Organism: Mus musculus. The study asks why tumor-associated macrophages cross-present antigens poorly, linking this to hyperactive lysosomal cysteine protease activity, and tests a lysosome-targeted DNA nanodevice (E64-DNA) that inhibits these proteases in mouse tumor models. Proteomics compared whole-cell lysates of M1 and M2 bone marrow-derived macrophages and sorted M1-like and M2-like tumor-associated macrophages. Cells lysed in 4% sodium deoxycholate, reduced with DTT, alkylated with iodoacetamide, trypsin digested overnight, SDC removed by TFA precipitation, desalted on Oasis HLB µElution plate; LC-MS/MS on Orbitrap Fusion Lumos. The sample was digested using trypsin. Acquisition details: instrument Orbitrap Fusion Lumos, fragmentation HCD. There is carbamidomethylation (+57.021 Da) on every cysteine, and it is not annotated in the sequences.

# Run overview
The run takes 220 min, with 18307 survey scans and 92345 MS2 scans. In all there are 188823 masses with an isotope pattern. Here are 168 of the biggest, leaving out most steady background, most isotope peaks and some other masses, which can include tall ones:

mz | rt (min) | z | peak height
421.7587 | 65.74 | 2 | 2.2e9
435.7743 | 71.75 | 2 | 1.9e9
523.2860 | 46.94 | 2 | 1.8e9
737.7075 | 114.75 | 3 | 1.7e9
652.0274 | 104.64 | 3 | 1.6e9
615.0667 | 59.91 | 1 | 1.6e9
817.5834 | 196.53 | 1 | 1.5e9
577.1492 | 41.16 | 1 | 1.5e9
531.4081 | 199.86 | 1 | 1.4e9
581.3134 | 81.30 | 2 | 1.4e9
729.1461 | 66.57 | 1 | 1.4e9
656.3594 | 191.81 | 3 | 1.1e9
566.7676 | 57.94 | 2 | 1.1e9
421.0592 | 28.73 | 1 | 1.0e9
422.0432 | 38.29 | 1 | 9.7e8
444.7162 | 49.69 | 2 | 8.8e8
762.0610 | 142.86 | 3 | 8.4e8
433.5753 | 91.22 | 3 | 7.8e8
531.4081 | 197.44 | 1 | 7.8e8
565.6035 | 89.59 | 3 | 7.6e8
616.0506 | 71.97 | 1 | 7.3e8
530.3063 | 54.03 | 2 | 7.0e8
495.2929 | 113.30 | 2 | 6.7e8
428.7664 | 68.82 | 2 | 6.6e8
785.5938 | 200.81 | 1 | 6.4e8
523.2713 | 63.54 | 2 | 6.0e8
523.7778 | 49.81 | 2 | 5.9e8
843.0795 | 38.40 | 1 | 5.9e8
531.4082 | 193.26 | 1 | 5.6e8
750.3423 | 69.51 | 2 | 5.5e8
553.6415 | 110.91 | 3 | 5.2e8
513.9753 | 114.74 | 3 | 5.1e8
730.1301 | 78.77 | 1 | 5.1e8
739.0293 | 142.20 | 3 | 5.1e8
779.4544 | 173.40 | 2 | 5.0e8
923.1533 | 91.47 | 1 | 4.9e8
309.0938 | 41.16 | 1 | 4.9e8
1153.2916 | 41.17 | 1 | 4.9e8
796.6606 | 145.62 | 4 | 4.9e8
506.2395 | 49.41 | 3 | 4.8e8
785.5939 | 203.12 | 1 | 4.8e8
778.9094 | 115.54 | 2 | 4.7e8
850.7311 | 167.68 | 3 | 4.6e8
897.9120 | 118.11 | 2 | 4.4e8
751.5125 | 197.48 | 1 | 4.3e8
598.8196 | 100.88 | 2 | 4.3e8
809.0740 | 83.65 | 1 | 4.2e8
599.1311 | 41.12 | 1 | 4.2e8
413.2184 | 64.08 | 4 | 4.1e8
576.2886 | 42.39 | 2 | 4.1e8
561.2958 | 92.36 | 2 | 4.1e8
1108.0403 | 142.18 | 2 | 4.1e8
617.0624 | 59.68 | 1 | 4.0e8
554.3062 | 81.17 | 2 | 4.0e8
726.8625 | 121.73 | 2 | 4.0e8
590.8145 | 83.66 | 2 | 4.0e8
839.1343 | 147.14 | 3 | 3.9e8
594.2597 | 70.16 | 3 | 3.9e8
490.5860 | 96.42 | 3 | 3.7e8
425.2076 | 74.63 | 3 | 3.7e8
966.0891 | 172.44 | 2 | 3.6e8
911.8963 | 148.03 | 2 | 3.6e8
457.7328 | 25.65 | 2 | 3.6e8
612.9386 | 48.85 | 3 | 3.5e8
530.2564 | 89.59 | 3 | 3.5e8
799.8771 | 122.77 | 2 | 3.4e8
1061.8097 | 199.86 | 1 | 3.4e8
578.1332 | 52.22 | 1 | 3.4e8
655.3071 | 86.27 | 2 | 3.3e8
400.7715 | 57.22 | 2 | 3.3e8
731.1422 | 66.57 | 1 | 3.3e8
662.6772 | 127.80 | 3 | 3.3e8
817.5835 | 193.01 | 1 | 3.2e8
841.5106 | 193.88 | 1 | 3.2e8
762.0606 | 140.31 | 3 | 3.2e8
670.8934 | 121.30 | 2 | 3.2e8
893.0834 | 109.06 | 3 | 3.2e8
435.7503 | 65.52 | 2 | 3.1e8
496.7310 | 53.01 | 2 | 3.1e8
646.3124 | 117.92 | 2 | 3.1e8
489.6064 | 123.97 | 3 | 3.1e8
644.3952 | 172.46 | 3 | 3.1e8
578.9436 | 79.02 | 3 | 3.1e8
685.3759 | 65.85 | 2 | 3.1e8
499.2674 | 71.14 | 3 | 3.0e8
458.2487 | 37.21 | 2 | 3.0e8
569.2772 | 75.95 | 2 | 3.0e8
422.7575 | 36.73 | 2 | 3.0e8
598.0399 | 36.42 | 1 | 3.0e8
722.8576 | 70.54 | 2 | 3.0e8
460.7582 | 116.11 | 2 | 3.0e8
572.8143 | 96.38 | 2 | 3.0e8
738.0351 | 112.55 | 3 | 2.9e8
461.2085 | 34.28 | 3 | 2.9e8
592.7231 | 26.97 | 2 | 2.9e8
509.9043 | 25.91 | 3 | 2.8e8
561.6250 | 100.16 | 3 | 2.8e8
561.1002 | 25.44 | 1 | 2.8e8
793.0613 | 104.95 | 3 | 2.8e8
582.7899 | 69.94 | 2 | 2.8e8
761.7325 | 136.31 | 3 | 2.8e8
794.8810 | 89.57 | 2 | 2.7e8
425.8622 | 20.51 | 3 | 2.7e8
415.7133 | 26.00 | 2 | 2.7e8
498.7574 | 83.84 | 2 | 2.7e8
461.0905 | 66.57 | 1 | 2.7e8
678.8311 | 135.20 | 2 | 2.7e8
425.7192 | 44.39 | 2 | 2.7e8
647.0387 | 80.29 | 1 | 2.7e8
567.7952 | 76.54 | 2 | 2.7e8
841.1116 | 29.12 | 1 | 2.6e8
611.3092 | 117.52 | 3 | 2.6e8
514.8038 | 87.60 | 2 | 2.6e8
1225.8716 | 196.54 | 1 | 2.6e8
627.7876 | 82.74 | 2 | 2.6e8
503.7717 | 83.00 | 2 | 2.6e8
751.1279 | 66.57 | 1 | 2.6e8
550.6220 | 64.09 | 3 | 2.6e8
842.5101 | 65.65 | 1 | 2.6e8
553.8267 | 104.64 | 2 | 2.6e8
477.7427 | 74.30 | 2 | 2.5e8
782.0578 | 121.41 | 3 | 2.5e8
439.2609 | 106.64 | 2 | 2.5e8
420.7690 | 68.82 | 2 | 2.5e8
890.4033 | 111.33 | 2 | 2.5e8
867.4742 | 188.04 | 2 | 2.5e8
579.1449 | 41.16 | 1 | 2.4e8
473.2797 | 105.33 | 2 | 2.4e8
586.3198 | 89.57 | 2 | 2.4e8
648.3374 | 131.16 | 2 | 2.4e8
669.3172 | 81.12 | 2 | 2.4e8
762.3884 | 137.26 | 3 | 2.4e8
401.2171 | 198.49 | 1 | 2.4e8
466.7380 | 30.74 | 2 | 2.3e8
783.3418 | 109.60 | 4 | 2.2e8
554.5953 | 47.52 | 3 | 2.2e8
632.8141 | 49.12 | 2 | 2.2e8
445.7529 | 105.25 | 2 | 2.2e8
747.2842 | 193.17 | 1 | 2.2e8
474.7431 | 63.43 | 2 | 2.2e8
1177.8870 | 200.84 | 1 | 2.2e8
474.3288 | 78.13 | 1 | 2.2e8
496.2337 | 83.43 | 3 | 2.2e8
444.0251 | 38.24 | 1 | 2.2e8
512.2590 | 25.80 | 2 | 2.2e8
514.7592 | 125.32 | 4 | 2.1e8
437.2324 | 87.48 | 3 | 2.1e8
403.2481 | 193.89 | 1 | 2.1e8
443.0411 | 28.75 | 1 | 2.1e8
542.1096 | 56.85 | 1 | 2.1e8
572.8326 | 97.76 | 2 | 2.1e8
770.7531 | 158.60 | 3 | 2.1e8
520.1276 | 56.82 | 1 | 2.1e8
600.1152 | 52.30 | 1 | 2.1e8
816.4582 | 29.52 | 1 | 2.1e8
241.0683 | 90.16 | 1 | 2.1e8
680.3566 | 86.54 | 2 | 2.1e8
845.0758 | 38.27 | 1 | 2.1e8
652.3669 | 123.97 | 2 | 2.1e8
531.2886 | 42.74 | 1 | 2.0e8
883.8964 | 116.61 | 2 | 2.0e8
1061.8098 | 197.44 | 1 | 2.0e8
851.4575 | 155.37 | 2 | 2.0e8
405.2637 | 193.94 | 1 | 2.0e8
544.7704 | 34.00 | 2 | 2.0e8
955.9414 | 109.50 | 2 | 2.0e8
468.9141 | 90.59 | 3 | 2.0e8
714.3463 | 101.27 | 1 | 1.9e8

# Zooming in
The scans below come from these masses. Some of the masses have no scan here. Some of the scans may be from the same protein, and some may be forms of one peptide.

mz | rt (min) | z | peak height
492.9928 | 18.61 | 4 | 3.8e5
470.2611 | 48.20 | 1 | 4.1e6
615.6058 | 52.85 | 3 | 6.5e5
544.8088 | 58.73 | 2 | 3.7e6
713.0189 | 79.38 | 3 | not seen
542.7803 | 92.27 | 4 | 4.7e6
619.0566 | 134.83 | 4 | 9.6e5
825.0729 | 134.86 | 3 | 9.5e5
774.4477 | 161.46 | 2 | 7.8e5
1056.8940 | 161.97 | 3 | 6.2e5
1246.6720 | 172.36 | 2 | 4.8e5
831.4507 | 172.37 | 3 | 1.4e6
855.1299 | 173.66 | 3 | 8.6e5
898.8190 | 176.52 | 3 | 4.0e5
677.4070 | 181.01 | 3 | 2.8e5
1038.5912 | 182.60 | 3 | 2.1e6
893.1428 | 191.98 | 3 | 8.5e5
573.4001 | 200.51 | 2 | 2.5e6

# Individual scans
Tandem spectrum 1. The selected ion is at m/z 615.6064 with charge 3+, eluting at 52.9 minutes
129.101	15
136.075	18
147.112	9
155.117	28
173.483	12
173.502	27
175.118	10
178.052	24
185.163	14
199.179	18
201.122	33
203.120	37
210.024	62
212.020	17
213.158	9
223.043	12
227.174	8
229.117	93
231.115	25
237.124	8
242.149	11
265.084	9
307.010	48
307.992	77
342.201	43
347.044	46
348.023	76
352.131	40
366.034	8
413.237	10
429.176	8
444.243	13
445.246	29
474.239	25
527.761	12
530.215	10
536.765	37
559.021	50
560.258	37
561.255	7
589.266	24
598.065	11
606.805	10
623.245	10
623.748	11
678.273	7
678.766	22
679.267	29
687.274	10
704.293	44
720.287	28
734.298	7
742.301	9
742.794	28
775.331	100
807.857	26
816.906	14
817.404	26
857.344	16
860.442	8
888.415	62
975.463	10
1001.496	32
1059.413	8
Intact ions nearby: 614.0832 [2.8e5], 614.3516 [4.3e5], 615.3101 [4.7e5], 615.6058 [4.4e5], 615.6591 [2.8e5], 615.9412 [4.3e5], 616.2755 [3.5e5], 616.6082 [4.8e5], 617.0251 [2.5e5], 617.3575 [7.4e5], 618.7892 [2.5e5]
Peptide: VMLQQGEAMHCPQCR, confident, 99%
From: RanBP-type and C3HC4-type zinc finger-containing protein 1 (Rbck1, Q9WUB0)
Fragment matches: 352.131: y5-NH3^2, 203.120: a2, 560.258: y4, 679.267: y11-NH3^2 M+1, 720.287: y5, 742.794: y12-NH3^2, 231.115: b2, 678.766: y11-NH3^2, 857.344: y6, 623.748: y10^2 M+1, 530.215: y8^2, 623.245: y10^2, 175.118: y1, 687.274: y11^2, 742.301: y12-H2O^2, 1059.413: y8, 429.176: y6^2, 678.273: y11-H2O^2

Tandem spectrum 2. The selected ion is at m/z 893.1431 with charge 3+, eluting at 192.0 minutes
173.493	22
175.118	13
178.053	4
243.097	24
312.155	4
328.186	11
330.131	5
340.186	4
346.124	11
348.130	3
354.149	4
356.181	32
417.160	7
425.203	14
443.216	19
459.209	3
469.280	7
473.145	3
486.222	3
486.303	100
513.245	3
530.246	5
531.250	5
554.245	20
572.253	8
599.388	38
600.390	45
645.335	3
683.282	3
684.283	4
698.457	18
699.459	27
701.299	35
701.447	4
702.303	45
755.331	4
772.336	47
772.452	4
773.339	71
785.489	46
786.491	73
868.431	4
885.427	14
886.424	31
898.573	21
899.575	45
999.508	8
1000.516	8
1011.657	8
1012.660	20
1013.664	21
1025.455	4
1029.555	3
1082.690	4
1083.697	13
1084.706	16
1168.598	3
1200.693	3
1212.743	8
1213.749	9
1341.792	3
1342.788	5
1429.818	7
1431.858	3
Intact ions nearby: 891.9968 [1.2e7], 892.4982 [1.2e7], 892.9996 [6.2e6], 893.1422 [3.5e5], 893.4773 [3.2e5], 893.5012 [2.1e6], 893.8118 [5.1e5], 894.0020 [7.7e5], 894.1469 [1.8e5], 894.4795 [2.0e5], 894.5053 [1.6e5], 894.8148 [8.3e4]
Peptide: unidentified

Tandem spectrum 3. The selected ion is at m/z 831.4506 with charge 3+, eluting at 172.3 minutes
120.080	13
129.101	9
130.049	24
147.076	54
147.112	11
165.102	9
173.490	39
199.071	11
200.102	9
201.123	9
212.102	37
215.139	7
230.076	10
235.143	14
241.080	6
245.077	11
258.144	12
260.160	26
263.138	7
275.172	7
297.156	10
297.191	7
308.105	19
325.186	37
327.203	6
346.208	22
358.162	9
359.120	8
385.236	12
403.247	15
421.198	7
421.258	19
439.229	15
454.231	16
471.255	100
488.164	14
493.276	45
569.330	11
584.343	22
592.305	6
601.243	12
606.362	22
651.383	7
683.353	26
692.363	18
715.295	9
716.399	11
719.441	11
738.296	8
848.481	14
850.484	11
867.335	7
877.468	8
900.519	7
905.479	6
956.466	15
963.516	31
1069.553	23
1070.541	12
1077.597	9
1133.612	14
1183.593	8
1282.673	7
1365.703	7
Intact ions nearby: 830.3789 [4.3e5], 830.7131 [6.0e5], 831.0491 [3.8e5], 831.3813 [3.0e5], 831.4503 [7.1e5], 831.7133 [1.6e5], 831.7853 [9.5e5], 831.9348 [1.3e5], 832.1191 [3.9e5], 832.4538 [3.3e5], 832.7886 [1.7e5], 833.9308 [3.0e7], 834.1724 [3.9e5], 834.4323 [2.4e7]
Peptide: NDEELNKLLGGVTIAQGGVLPNIQ, confident, 99%
From: Histone H2AX (H2ax, P27661) (or a close relative)
Fragment matches: 471.255: y4, 147.076: y1, 325.186: int. LPN, 260.160: y2, 683.353: b13-H2O^2, 130.049: y1-NH3, 1069.553: b9, 584.343: y5, 692.363: b13^2, 454.231: y4-NH3, 956.466: b8, 488.164: b4, 601.243: b5, 258.144: int. GVT, 230.076: b2, 715.295: b6, 1183.593: b11, 359.120: b3, 1365.703: b13-H2O, 1282.673: b12, 592.305: b11^2, 327.203: int. LGGV, 905.479: b18^2

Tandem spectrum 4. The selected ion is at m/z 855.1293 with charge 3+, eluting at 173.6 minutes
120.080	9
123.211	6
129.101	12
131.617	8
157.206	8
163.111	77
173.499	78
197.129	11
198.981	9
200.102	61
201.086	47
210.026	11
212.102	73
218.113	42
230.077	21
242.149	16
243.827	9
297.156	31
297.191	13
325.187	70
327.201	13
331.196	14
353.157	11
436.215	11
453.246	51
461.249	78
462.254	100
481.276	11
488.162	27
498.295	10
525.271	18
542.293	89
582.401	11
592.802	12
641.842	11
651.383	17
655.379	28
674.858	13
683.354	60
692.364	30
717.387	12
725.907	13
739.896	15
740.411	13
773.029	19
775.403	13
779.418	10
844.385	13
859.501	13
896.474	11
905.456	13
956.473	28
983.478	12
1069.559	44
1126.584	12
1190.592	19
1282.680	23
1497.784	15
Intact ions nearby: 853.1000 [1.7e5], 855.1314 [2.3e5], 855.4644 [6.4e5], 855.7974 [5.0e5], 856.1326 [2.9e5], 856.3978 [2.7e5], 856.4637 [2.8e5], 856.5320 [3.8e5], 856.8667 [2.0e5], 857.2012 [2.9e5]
Against scan 3, this peptide measures about 71.04 Da heavier. Shared peaks include that scan's b2, b4, b8, b9, b12 and b13^2. Shifted by that mass: scan 3's y1 to 218.113 (y2 here), y2 to 331.196 (y3 here), y4 to 542.293 (y5 here), y5 to 655.379 (y6 here).
Peptide: NDEELNKLLGGVTIAQGGVLPNIQA, confident, 99%
From: Histone H2AX (H2ax, P27661) (or a close relative)
Fragment matches: 542.293: y5, 325.187: int. LPN, 200.102: y2-H2O, 683.354: b13-H2O^2, 453.246: int. PNIQ, 201.086: y2-NH3, 1069.559: b9, 218.113: y2, 692.364: b13^2, 956.473: b8, 655.379: y6, 488.162: b4, 1282.680: b12, 230.077: b2, 525.271: y5-NH3, 739.896: b14-H2O^2, 331.196: y3, 775.403: b15-H2O^2, 905.456: b18^2, 327.201: int. LGGV, 1126.584: b10, 896.474: b18-H2O^2, 641.842: b12^2

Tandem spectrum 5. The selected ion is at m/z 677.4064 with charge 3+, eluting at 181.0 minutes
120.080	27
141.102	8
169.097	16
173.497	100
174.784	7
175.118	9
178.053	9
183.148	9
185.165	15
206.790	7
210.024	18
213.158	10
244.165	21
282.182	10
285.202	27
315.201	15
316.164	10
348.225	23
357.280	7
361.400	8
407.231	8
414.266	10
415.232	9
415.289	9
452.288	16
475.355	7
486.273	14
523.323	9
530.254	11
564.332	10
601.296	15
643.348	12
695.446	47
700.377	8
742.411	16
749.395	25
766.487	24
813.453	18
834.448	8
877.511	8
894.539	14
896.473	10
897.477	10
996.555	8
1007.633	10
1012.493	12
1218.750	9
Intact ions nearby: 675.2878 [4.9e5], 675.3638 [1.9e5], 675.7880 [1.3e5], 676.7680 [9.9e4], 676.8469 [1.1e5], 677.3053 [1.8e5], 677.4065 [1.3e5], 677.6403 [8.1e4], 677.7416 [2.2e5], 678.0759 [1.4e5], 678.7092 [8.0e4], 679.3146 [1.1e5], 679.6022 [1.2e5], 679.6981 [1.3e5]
Peptide: IVDPAFVAPLLQAPALVAPK, confident, 99%
From: Cytochrome P450 CYP4F16 (Cyp4f16, Q99N17)
Fragment matches: 695.446: y7, 120.080: imm F, 766.487: y8, 348.225: y7^2, 244.165: y2, 813.453: b8, 742.411: b7, 452.288: int. PLLQ, 315.201: y3, 185.165: a2, 894.539: y9, 486.273: int. PAFVA, 643.348: b6, 316.164: int. PAF, 1007.633: y10, 282.182: int. APL, 414.266: y4, 213.158: b2, 415.232: int. PAFV, 523.323: int. PLLQA, 877.511: y9-NH3, 407.231: b4-H2O

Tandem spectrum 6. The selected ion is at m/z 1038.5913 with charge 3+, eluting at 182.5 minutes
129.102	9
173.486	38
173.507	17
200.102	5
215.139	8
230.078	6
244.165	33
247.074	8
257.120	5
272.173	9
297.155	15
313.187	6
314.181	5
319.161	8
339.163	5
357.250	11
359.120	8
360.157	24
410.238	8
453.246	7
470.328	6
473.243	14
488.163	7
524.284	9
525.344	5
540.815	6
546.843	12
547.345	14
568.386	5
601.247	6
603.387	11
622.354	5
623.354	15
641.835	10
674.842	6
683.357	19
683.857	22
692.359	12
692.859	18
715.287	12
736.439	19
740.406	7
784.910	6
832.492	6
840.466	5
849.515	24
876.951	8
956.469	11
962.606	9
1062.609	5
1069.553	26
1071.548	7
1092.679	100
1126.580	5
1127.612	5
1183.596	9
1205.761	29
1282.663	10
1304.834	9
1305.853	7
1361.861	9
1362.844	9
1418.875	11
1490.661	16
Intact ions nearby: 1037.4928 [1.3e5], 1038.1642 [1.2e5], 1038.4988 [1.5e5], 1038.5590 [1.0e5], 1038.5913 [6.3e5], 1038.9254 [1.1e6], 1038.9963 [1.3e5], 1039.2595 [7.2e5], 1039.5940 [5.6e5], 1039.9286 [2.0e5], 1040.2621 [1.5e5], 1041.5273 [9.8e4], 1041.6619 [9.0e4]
Against scan 4, this peptide measures about 550.39 Da heavier. Shared peaks include scan 4's b2, b4, b8, b9, b10, b12, b12^2 and b13^2. Shifted by that mass: scan 4's y5 to 1092.679 (y10 here), y6 to 1205.761 (y11 here).
Peptide: NDEELNKLLGGVTIAQGGVLPNIQAVLLPK, confident, 99%
From: Histone H2AX (H2ax, P27661) (or a close relative)
Fragment matches: 1092.679: y10, 244.165: y2, 1205.761: y11, 1069.553: b9, 683.857: b13-H2O^2 M+1, 683.357: b13-H2O^2, 692.859: b13^2 M+1, 623.354: int. PNIQAV, 547.345: y10^2 M+1, 715.287: b6, 546.843: y10^2, 692.359: b13^2, 603.387: y11^2, 956.469: b8, 1418.875: y14, 357.250: y3, 641.835: b12^2, 1282.663: b12, 1361.861: y13, 524.284: int. PNIQA, 129.102: y1-H2O, 1304.834: y12, 1183.596: b11, 215.139: int. TI, 359.120: b3, 453.246: int. PNIQ, 488.163: b4, 313.187: int. IAQ, 230.078: b2, 601.247: b5, 200.102: int. AQ, 1126.580: b10

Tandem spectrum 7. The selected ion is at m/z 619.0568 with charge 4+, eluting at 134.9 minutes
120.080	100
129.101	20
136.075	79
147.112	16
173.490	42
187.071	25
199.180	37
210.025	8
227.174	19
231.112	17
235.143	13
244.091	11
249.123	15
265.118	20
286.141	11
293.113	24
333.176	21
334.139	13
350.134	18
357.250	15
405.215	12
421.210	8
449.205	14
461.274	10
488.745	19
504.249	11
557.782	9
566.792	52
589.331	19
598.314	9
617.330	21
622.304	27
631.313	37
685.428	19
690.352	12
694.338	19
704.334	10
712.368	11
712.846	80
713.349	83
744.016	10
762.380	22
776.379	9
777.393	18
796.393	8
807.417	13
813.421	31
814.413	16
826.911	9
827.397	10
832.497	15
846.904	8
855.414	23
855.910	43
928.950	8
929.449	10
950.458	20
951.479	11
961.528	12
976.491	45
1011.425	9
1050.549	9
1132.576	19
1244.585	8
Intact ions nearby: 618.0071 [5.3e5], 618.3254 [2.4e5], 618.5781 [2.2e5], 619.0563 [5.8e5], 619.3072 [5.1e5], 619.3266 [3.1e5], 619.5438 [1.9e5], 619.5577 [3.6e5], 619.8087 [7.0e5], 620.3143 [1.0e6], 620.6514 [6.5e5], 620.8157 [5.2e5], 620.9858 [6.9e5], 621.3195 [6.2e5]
Peptide: ILGEGFFGEVYEGVYTNHKGEK, confident, 99%
From: Protein-tyrosine kinase 2-beta (Ptk2b, Q9QVP9)
Fragment matches: 120.080: imm F, 713.349: y12^2 M+1, 712.846: y12^2, 136.075: imm Y, 566.792: y10^2, 976.491: y8, 855.910: y15^2 M+1, 199.180: a2, 631.313: y11^2, 813.421: y7, 622.304: y11-H2O^2, 187.071: int. GE, 293.113: int. YE, 855.414: y15^2, 762.380: y13^2, 333.176: y3, 617.330: b6, 950.458: b9, 265.118: int. YT, 129.101: y1-H2O, 589.331: a6, 227.174: b2, 488.745: y8^2, 1132.576: y10, 350.134: int. YEG, 147.112: y1, 449.205: int. GEVY, 334.139: int. EGF, 712.368: y6, 244.091: int. GEG, 286.141: int. GEV, 929.449: y16^2 M+1, 704.334: y12-NH3^2, 461.274: y4, 826.911: y14^2, 557.782: y10-H2O^2, 776.379: b21^3, 1244.585: y11-NH3, 928.950: y16^2, 846.904: y15-NH3^2, 421.210: y11^3, 796.393: y7-NH3

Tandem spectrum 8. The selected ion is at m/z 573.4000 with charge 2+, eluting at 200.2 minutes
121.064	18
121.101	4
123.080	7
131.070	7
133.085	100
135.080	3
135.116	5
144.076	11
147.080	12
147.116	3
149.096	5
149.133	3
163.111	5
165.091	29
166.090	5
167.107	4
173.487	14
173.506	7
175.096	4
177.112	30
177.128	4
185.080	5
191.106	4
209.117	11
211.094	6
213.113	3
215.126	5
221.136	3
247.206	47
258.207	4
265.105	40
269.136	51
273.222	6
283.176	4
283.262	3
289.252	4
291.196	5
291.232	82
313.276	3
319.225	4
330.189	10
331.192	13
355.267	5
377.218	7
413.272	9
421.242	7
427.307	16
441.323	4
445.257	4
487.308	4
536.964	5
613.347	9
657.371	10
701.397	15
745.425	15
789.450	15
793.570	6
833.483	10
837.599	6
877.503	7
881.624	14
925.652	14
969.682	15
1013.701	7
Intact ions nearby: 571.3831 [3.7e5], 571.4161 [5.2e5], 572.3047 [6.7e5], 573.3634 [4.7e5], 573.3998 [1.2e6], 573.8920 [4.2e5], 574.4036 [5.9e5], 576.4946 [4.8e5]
Peptide: unassigned

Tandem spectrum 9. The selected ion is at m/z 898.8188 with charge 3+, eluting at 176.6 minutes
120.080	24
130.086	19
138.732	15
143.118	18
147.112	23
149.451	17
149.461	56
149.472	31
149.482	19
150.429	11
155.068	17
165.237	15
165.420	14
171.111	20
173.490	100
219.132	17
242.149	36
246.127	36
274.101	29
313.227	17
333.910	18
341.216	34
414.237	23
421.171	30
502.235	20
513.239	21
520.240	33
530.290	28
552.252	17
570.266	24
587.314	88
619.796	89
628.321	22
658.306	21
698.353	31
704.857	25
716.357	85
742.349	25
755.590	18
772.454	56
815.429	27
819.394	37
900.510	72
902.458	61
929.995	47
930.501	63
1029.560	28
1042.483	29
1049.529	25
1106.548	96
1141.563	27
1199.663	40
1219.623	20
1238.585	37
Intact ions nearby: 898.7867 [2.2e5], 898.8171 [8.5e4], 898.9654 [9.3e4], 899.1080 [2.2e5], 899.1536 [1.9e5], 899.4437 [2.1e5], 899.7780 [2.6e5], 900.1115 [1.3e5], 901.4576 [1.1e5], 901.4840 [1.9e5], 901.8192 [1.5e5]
Peptide: CLPLEETQAVLQLGIEGAPQSLSIK, fairly confident, 90%
From: Protein-tyrosine kinase 2-beta (Ptk2b, Q9QVP9)
Fragment matches: 900.510: y9, 772.454: y7, 1199.663: y12, 246.127: a2, 1042.483: b9, 1029.560: y10, 1141.563: b10, 742.349: b6, 147.112: y1, 130.086: y1-NH3
Looks chimeric with: SADFVVEAIGDDVGTLGFSVEGPSQAK/3 at m/z 899.11, with 274.101: b3, 421.171: b4, 520.240: b5, 530.290: y5, 587.314: y6, 716.357: y7, 815.429: y8, 902.458: y9, 1049.529: y10, 1106.548: y11, 1219.623: y12

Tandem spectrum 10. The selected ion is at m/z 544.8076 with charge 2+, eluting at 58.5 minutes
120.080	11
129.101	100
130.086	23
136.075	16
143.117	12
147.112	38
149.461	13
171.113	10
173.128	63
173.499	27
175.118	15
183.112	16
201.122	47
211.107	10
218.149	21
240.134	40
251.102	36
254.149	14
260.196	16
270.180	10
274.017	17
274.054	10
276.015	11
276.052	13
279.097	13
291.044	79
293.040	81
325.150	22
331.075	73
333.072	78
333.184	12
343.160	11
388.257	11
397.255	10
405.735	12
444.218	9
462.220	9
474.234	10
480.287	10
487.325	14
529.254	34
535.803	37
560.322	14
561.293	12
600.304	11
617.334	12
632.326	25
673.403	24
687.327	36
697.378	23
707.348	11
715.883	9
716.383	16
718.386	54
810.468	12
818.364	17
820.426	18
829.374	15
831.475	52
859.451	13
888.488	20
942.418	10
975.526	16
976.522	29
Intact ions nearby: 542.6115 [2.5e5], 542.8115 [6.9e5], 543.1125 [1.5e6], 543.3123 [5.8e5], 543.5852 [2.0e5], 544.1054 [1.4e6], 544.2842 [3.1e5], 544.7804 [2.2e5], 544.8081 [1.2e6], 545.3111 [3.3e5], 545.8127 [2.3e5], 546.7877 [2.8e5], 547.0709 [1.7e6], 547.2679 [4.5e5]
Peptide: LSGITSNIQR, confident, 99%
From: Rho GTPase-activating protein 31 (Arhgap31, A6X8Z5)
Fragment matches: 173.128: a2, 718.386: y6, 831.475: y7, 201.122: b2, 240.134: b3-H2O, 535.803: precursor-H2O^2, 888.488: y8, 183.112: b2-H2O, 975.526: y9, 175.118: y1, 617.334: y5, 600.304: y5-NH3

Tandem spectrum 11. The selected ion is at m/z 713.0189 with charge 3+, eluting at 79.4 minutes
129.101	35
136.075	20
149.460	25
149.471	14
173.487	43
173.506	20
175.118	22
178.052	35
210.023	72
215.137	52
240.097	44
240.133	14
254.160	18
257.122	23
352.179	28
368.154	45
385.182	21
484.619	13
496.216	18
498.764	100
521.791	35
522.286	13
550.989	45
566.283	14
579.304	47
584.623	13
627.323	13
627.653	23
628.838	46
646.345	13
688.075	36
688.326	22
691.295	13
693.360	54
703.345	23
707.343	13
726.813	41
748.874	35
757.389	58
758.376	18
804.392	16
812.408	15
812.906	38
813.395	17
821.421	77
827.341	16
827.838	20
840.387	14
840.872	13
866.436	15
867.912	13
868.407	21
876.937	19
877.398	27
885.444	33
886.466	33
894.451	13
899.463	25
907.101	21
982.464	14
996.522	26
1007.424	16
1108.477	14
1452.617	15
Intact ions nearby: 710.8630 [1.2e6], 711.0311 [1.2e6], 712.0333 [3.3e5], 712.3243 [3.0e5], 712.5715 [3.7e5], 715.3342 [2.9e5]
Peptide: (pyro)-QQQQQQEVDRPGPLSYPR, confident, 99%
From: Ataxin-3 (Atxn3, Q9CVD2)
Fragment matches: 821.421: y14^2, 757.389: y13^2, 693.360: y12^2, 579.304: y10^2, 628.838: y11^2, 368.154: b3, 240.097: b2, 812.906: y14-NH3^2, 521.791: y9^2, 748.874: y13-NH3^2, 885.444: y15^2, 886.466: y8, 175.118: y1, 385.182: int. QQQ, 136.075: imm Y, 876.937: y15-NH3^2, 254.160: y2-H2O, 496.216: b4, 812.408: y14-H2O^2, 707.343: precursor-NH3^3

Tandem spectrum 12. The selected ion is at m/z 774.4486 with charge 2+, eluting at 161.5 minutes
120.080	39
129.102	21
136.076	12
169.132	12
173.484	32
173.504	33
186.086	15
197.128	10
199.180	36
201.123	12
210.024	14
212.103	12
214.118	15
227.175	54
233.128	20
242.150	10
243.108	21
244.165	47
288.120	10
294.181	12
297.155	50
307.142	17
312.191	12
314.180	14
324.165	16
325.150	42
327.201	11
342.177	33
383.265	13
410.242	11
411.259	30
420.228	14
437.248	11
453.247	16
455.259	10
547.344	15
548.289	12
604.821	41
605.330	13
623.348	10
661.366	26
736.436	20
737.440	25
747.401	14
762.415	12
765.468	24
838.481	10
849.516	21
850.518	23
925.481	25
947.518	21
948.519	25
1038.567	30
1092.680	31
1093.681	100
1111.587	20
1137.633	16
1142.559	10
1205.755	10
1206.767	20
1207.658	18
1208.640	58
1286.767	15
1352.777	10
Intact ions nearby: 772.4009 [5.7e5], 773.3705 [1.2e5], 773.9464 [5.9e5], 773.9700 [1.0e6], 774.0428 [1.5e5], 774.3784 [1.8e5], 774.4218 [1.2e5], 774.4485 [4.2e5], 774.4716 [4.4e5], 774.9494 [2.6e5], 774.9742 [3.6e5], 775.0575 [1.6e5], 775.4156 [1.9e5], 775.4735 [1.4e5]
Peptide: VPTLVLYTLQICK, confident, 99%
From: Protein-tyrosine kinase 2-beta (Ptk2b, Q9QVP9)
Fragment matches: 411.259: b4, 1038.567: y8, 661.366: y5, 925.481: y7, 129.102: y1-H2O, 307.142: y2, 1137.633: y9, 420.228: y3, 383.265: a4, 136.076: imm Y, 762.415: y6, 169.132: a2, 548.289: y4, 197.128: b2

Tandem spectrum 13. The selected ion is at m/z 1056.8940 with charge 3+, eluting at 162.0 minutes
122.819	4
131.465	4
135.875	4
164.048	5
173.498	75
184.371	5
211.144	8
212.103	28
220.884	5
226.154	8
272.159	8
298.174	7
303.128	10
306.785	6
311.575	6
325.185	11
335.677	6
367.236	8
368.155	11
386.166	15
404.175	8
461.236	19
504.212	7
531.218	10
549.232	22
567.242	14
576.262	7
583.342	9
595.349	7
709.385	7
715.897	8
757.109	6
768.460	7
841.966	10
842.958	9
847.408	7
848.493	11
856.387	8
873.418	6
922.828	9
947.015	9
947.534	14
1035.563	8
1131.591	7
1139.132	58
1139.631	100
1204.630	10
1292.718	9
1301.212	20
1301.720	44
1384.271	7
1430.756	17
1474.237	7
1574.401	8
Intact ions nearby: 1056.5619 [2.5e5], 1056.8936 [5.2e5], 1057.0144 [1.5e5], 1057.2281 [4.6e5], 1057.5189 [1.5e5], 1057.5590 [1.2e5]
Peptide: no peptide assigned

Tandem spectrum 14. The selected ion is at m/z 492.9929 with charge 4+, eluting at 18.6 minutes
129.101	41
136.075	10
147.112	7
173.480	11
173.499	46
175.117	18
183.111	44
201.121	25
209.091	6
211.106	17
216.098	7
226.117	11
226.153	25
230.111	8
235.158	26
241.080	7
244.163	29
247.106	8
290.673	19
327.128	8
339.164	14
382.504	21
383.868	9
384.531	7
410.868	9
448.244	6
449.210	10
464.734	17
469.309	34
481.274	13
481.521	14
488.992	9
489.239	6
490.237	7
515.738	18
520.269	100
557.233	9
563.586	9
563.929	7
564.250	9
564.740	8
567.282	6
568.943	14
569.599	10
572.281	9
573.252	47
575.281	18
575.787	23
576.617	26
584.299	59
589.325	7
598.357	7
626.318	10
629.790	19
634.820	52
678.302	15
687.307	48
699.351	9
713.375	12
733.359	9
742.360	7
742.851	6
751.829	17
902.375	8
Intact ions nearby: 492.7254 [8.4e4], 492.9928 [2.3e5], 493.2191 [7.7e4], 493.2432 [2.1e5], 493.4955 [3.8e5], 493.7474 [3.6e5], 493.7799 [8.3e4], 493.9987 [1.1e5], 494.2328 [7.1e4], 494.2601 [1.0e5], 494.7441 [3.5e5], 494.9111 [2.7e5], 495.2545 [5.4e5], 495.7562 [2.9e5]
Peptide: EVQESQTQGSQGHRLER, fairly confident, 90%
From: Rho GTPase-activating protein 31 (Arhgap31, A6X8Z5)
Fragment matches: 520.269: y9^2, 584.299: y10^2, 634.820: y11^2, 573.252: b5, 201.121: a2, 575.787: y10-NH3^2, 175.117: y1, 211.106: b2-H2O, 339.164: b3-H2O, 626.318: y11-NH3^2, 733.359: y13-H2O^2, 742.360: y13^2, 448.244: y7^2

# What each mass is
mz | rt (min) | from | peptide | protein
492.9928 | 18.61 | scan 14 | EVQESQTQGSQGHRLER | Arhgap31
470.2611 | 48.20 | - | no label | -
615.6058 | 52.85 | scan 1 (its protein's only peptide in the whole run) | VMLQQGEAMHCPQCR | Rbck1 (rests on one peptide)
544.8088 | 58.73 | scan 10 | LSGITSNIQR | Arhgap31
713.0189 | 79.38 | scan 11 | (pyro)-QQQQQQEVDRPGPLSYPR | Atxn3
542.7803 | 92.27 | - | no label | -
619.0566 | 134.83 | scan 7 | ILGEGFFGEVYEGVYTNHKGEK | Ptk2b
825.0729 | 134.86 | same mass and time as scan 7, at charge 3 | ILGEGFFGEVYEGVYTNHKGEK | Ptk2b
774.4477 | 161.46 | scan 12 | VPTLVLYTLQICK | Ptk2b
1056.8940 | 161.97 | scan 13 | no label | -
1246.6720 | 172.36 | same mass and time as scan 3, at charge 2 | NDEELNKLLGGVTIAQGGVLPNIQ | H2ax (or a close relative)
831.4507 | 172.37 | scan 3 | NDEELNKLLGGVTIAQGGVLPNIQ | H2ax (or a close relative)
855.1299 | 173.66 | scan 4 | NDEELNKLLGGVTIAQGGVLPNIQA | H2ax (or a close relative)
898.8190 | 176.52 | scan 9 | CLPLEETQAVLQLGIEGAPQSLSIK | Ptk2b
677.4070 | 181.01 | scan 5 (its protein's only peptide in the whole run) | IVDPAFVAPLLQAPALVAPK | Cyp4f16 (rests on one peptide)
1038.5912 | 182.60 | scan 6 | NDEELNKLLGGVTIAQGGVLPNIQAVLLPK | H2ax (or a close relative)
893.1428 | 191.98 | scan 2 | no label | -
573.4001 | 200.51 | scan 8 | no label | -

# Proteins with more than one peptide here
- Scans 3, 4 and 6: 3 peptides of Histone H2AX (H2ax, P27661). These scans cover residues 90-119 of its 143 residues. Each could also come from a close relative.
- Scans 7, 9 and 12: 3 peptides of Protein-tyrosine kinase 2-beta (Ptk2b, Q9QVP9). These scans cover residues 310-334, 430-451 and 523-535 of its 1009 residues.
- Scans 10 and 14: 2 peptides of Rho GTPase-activating protein 31 (Arhgap31, A6X8Z5). These scans cover residues 57-66 and 912-928 of its 1425 residues.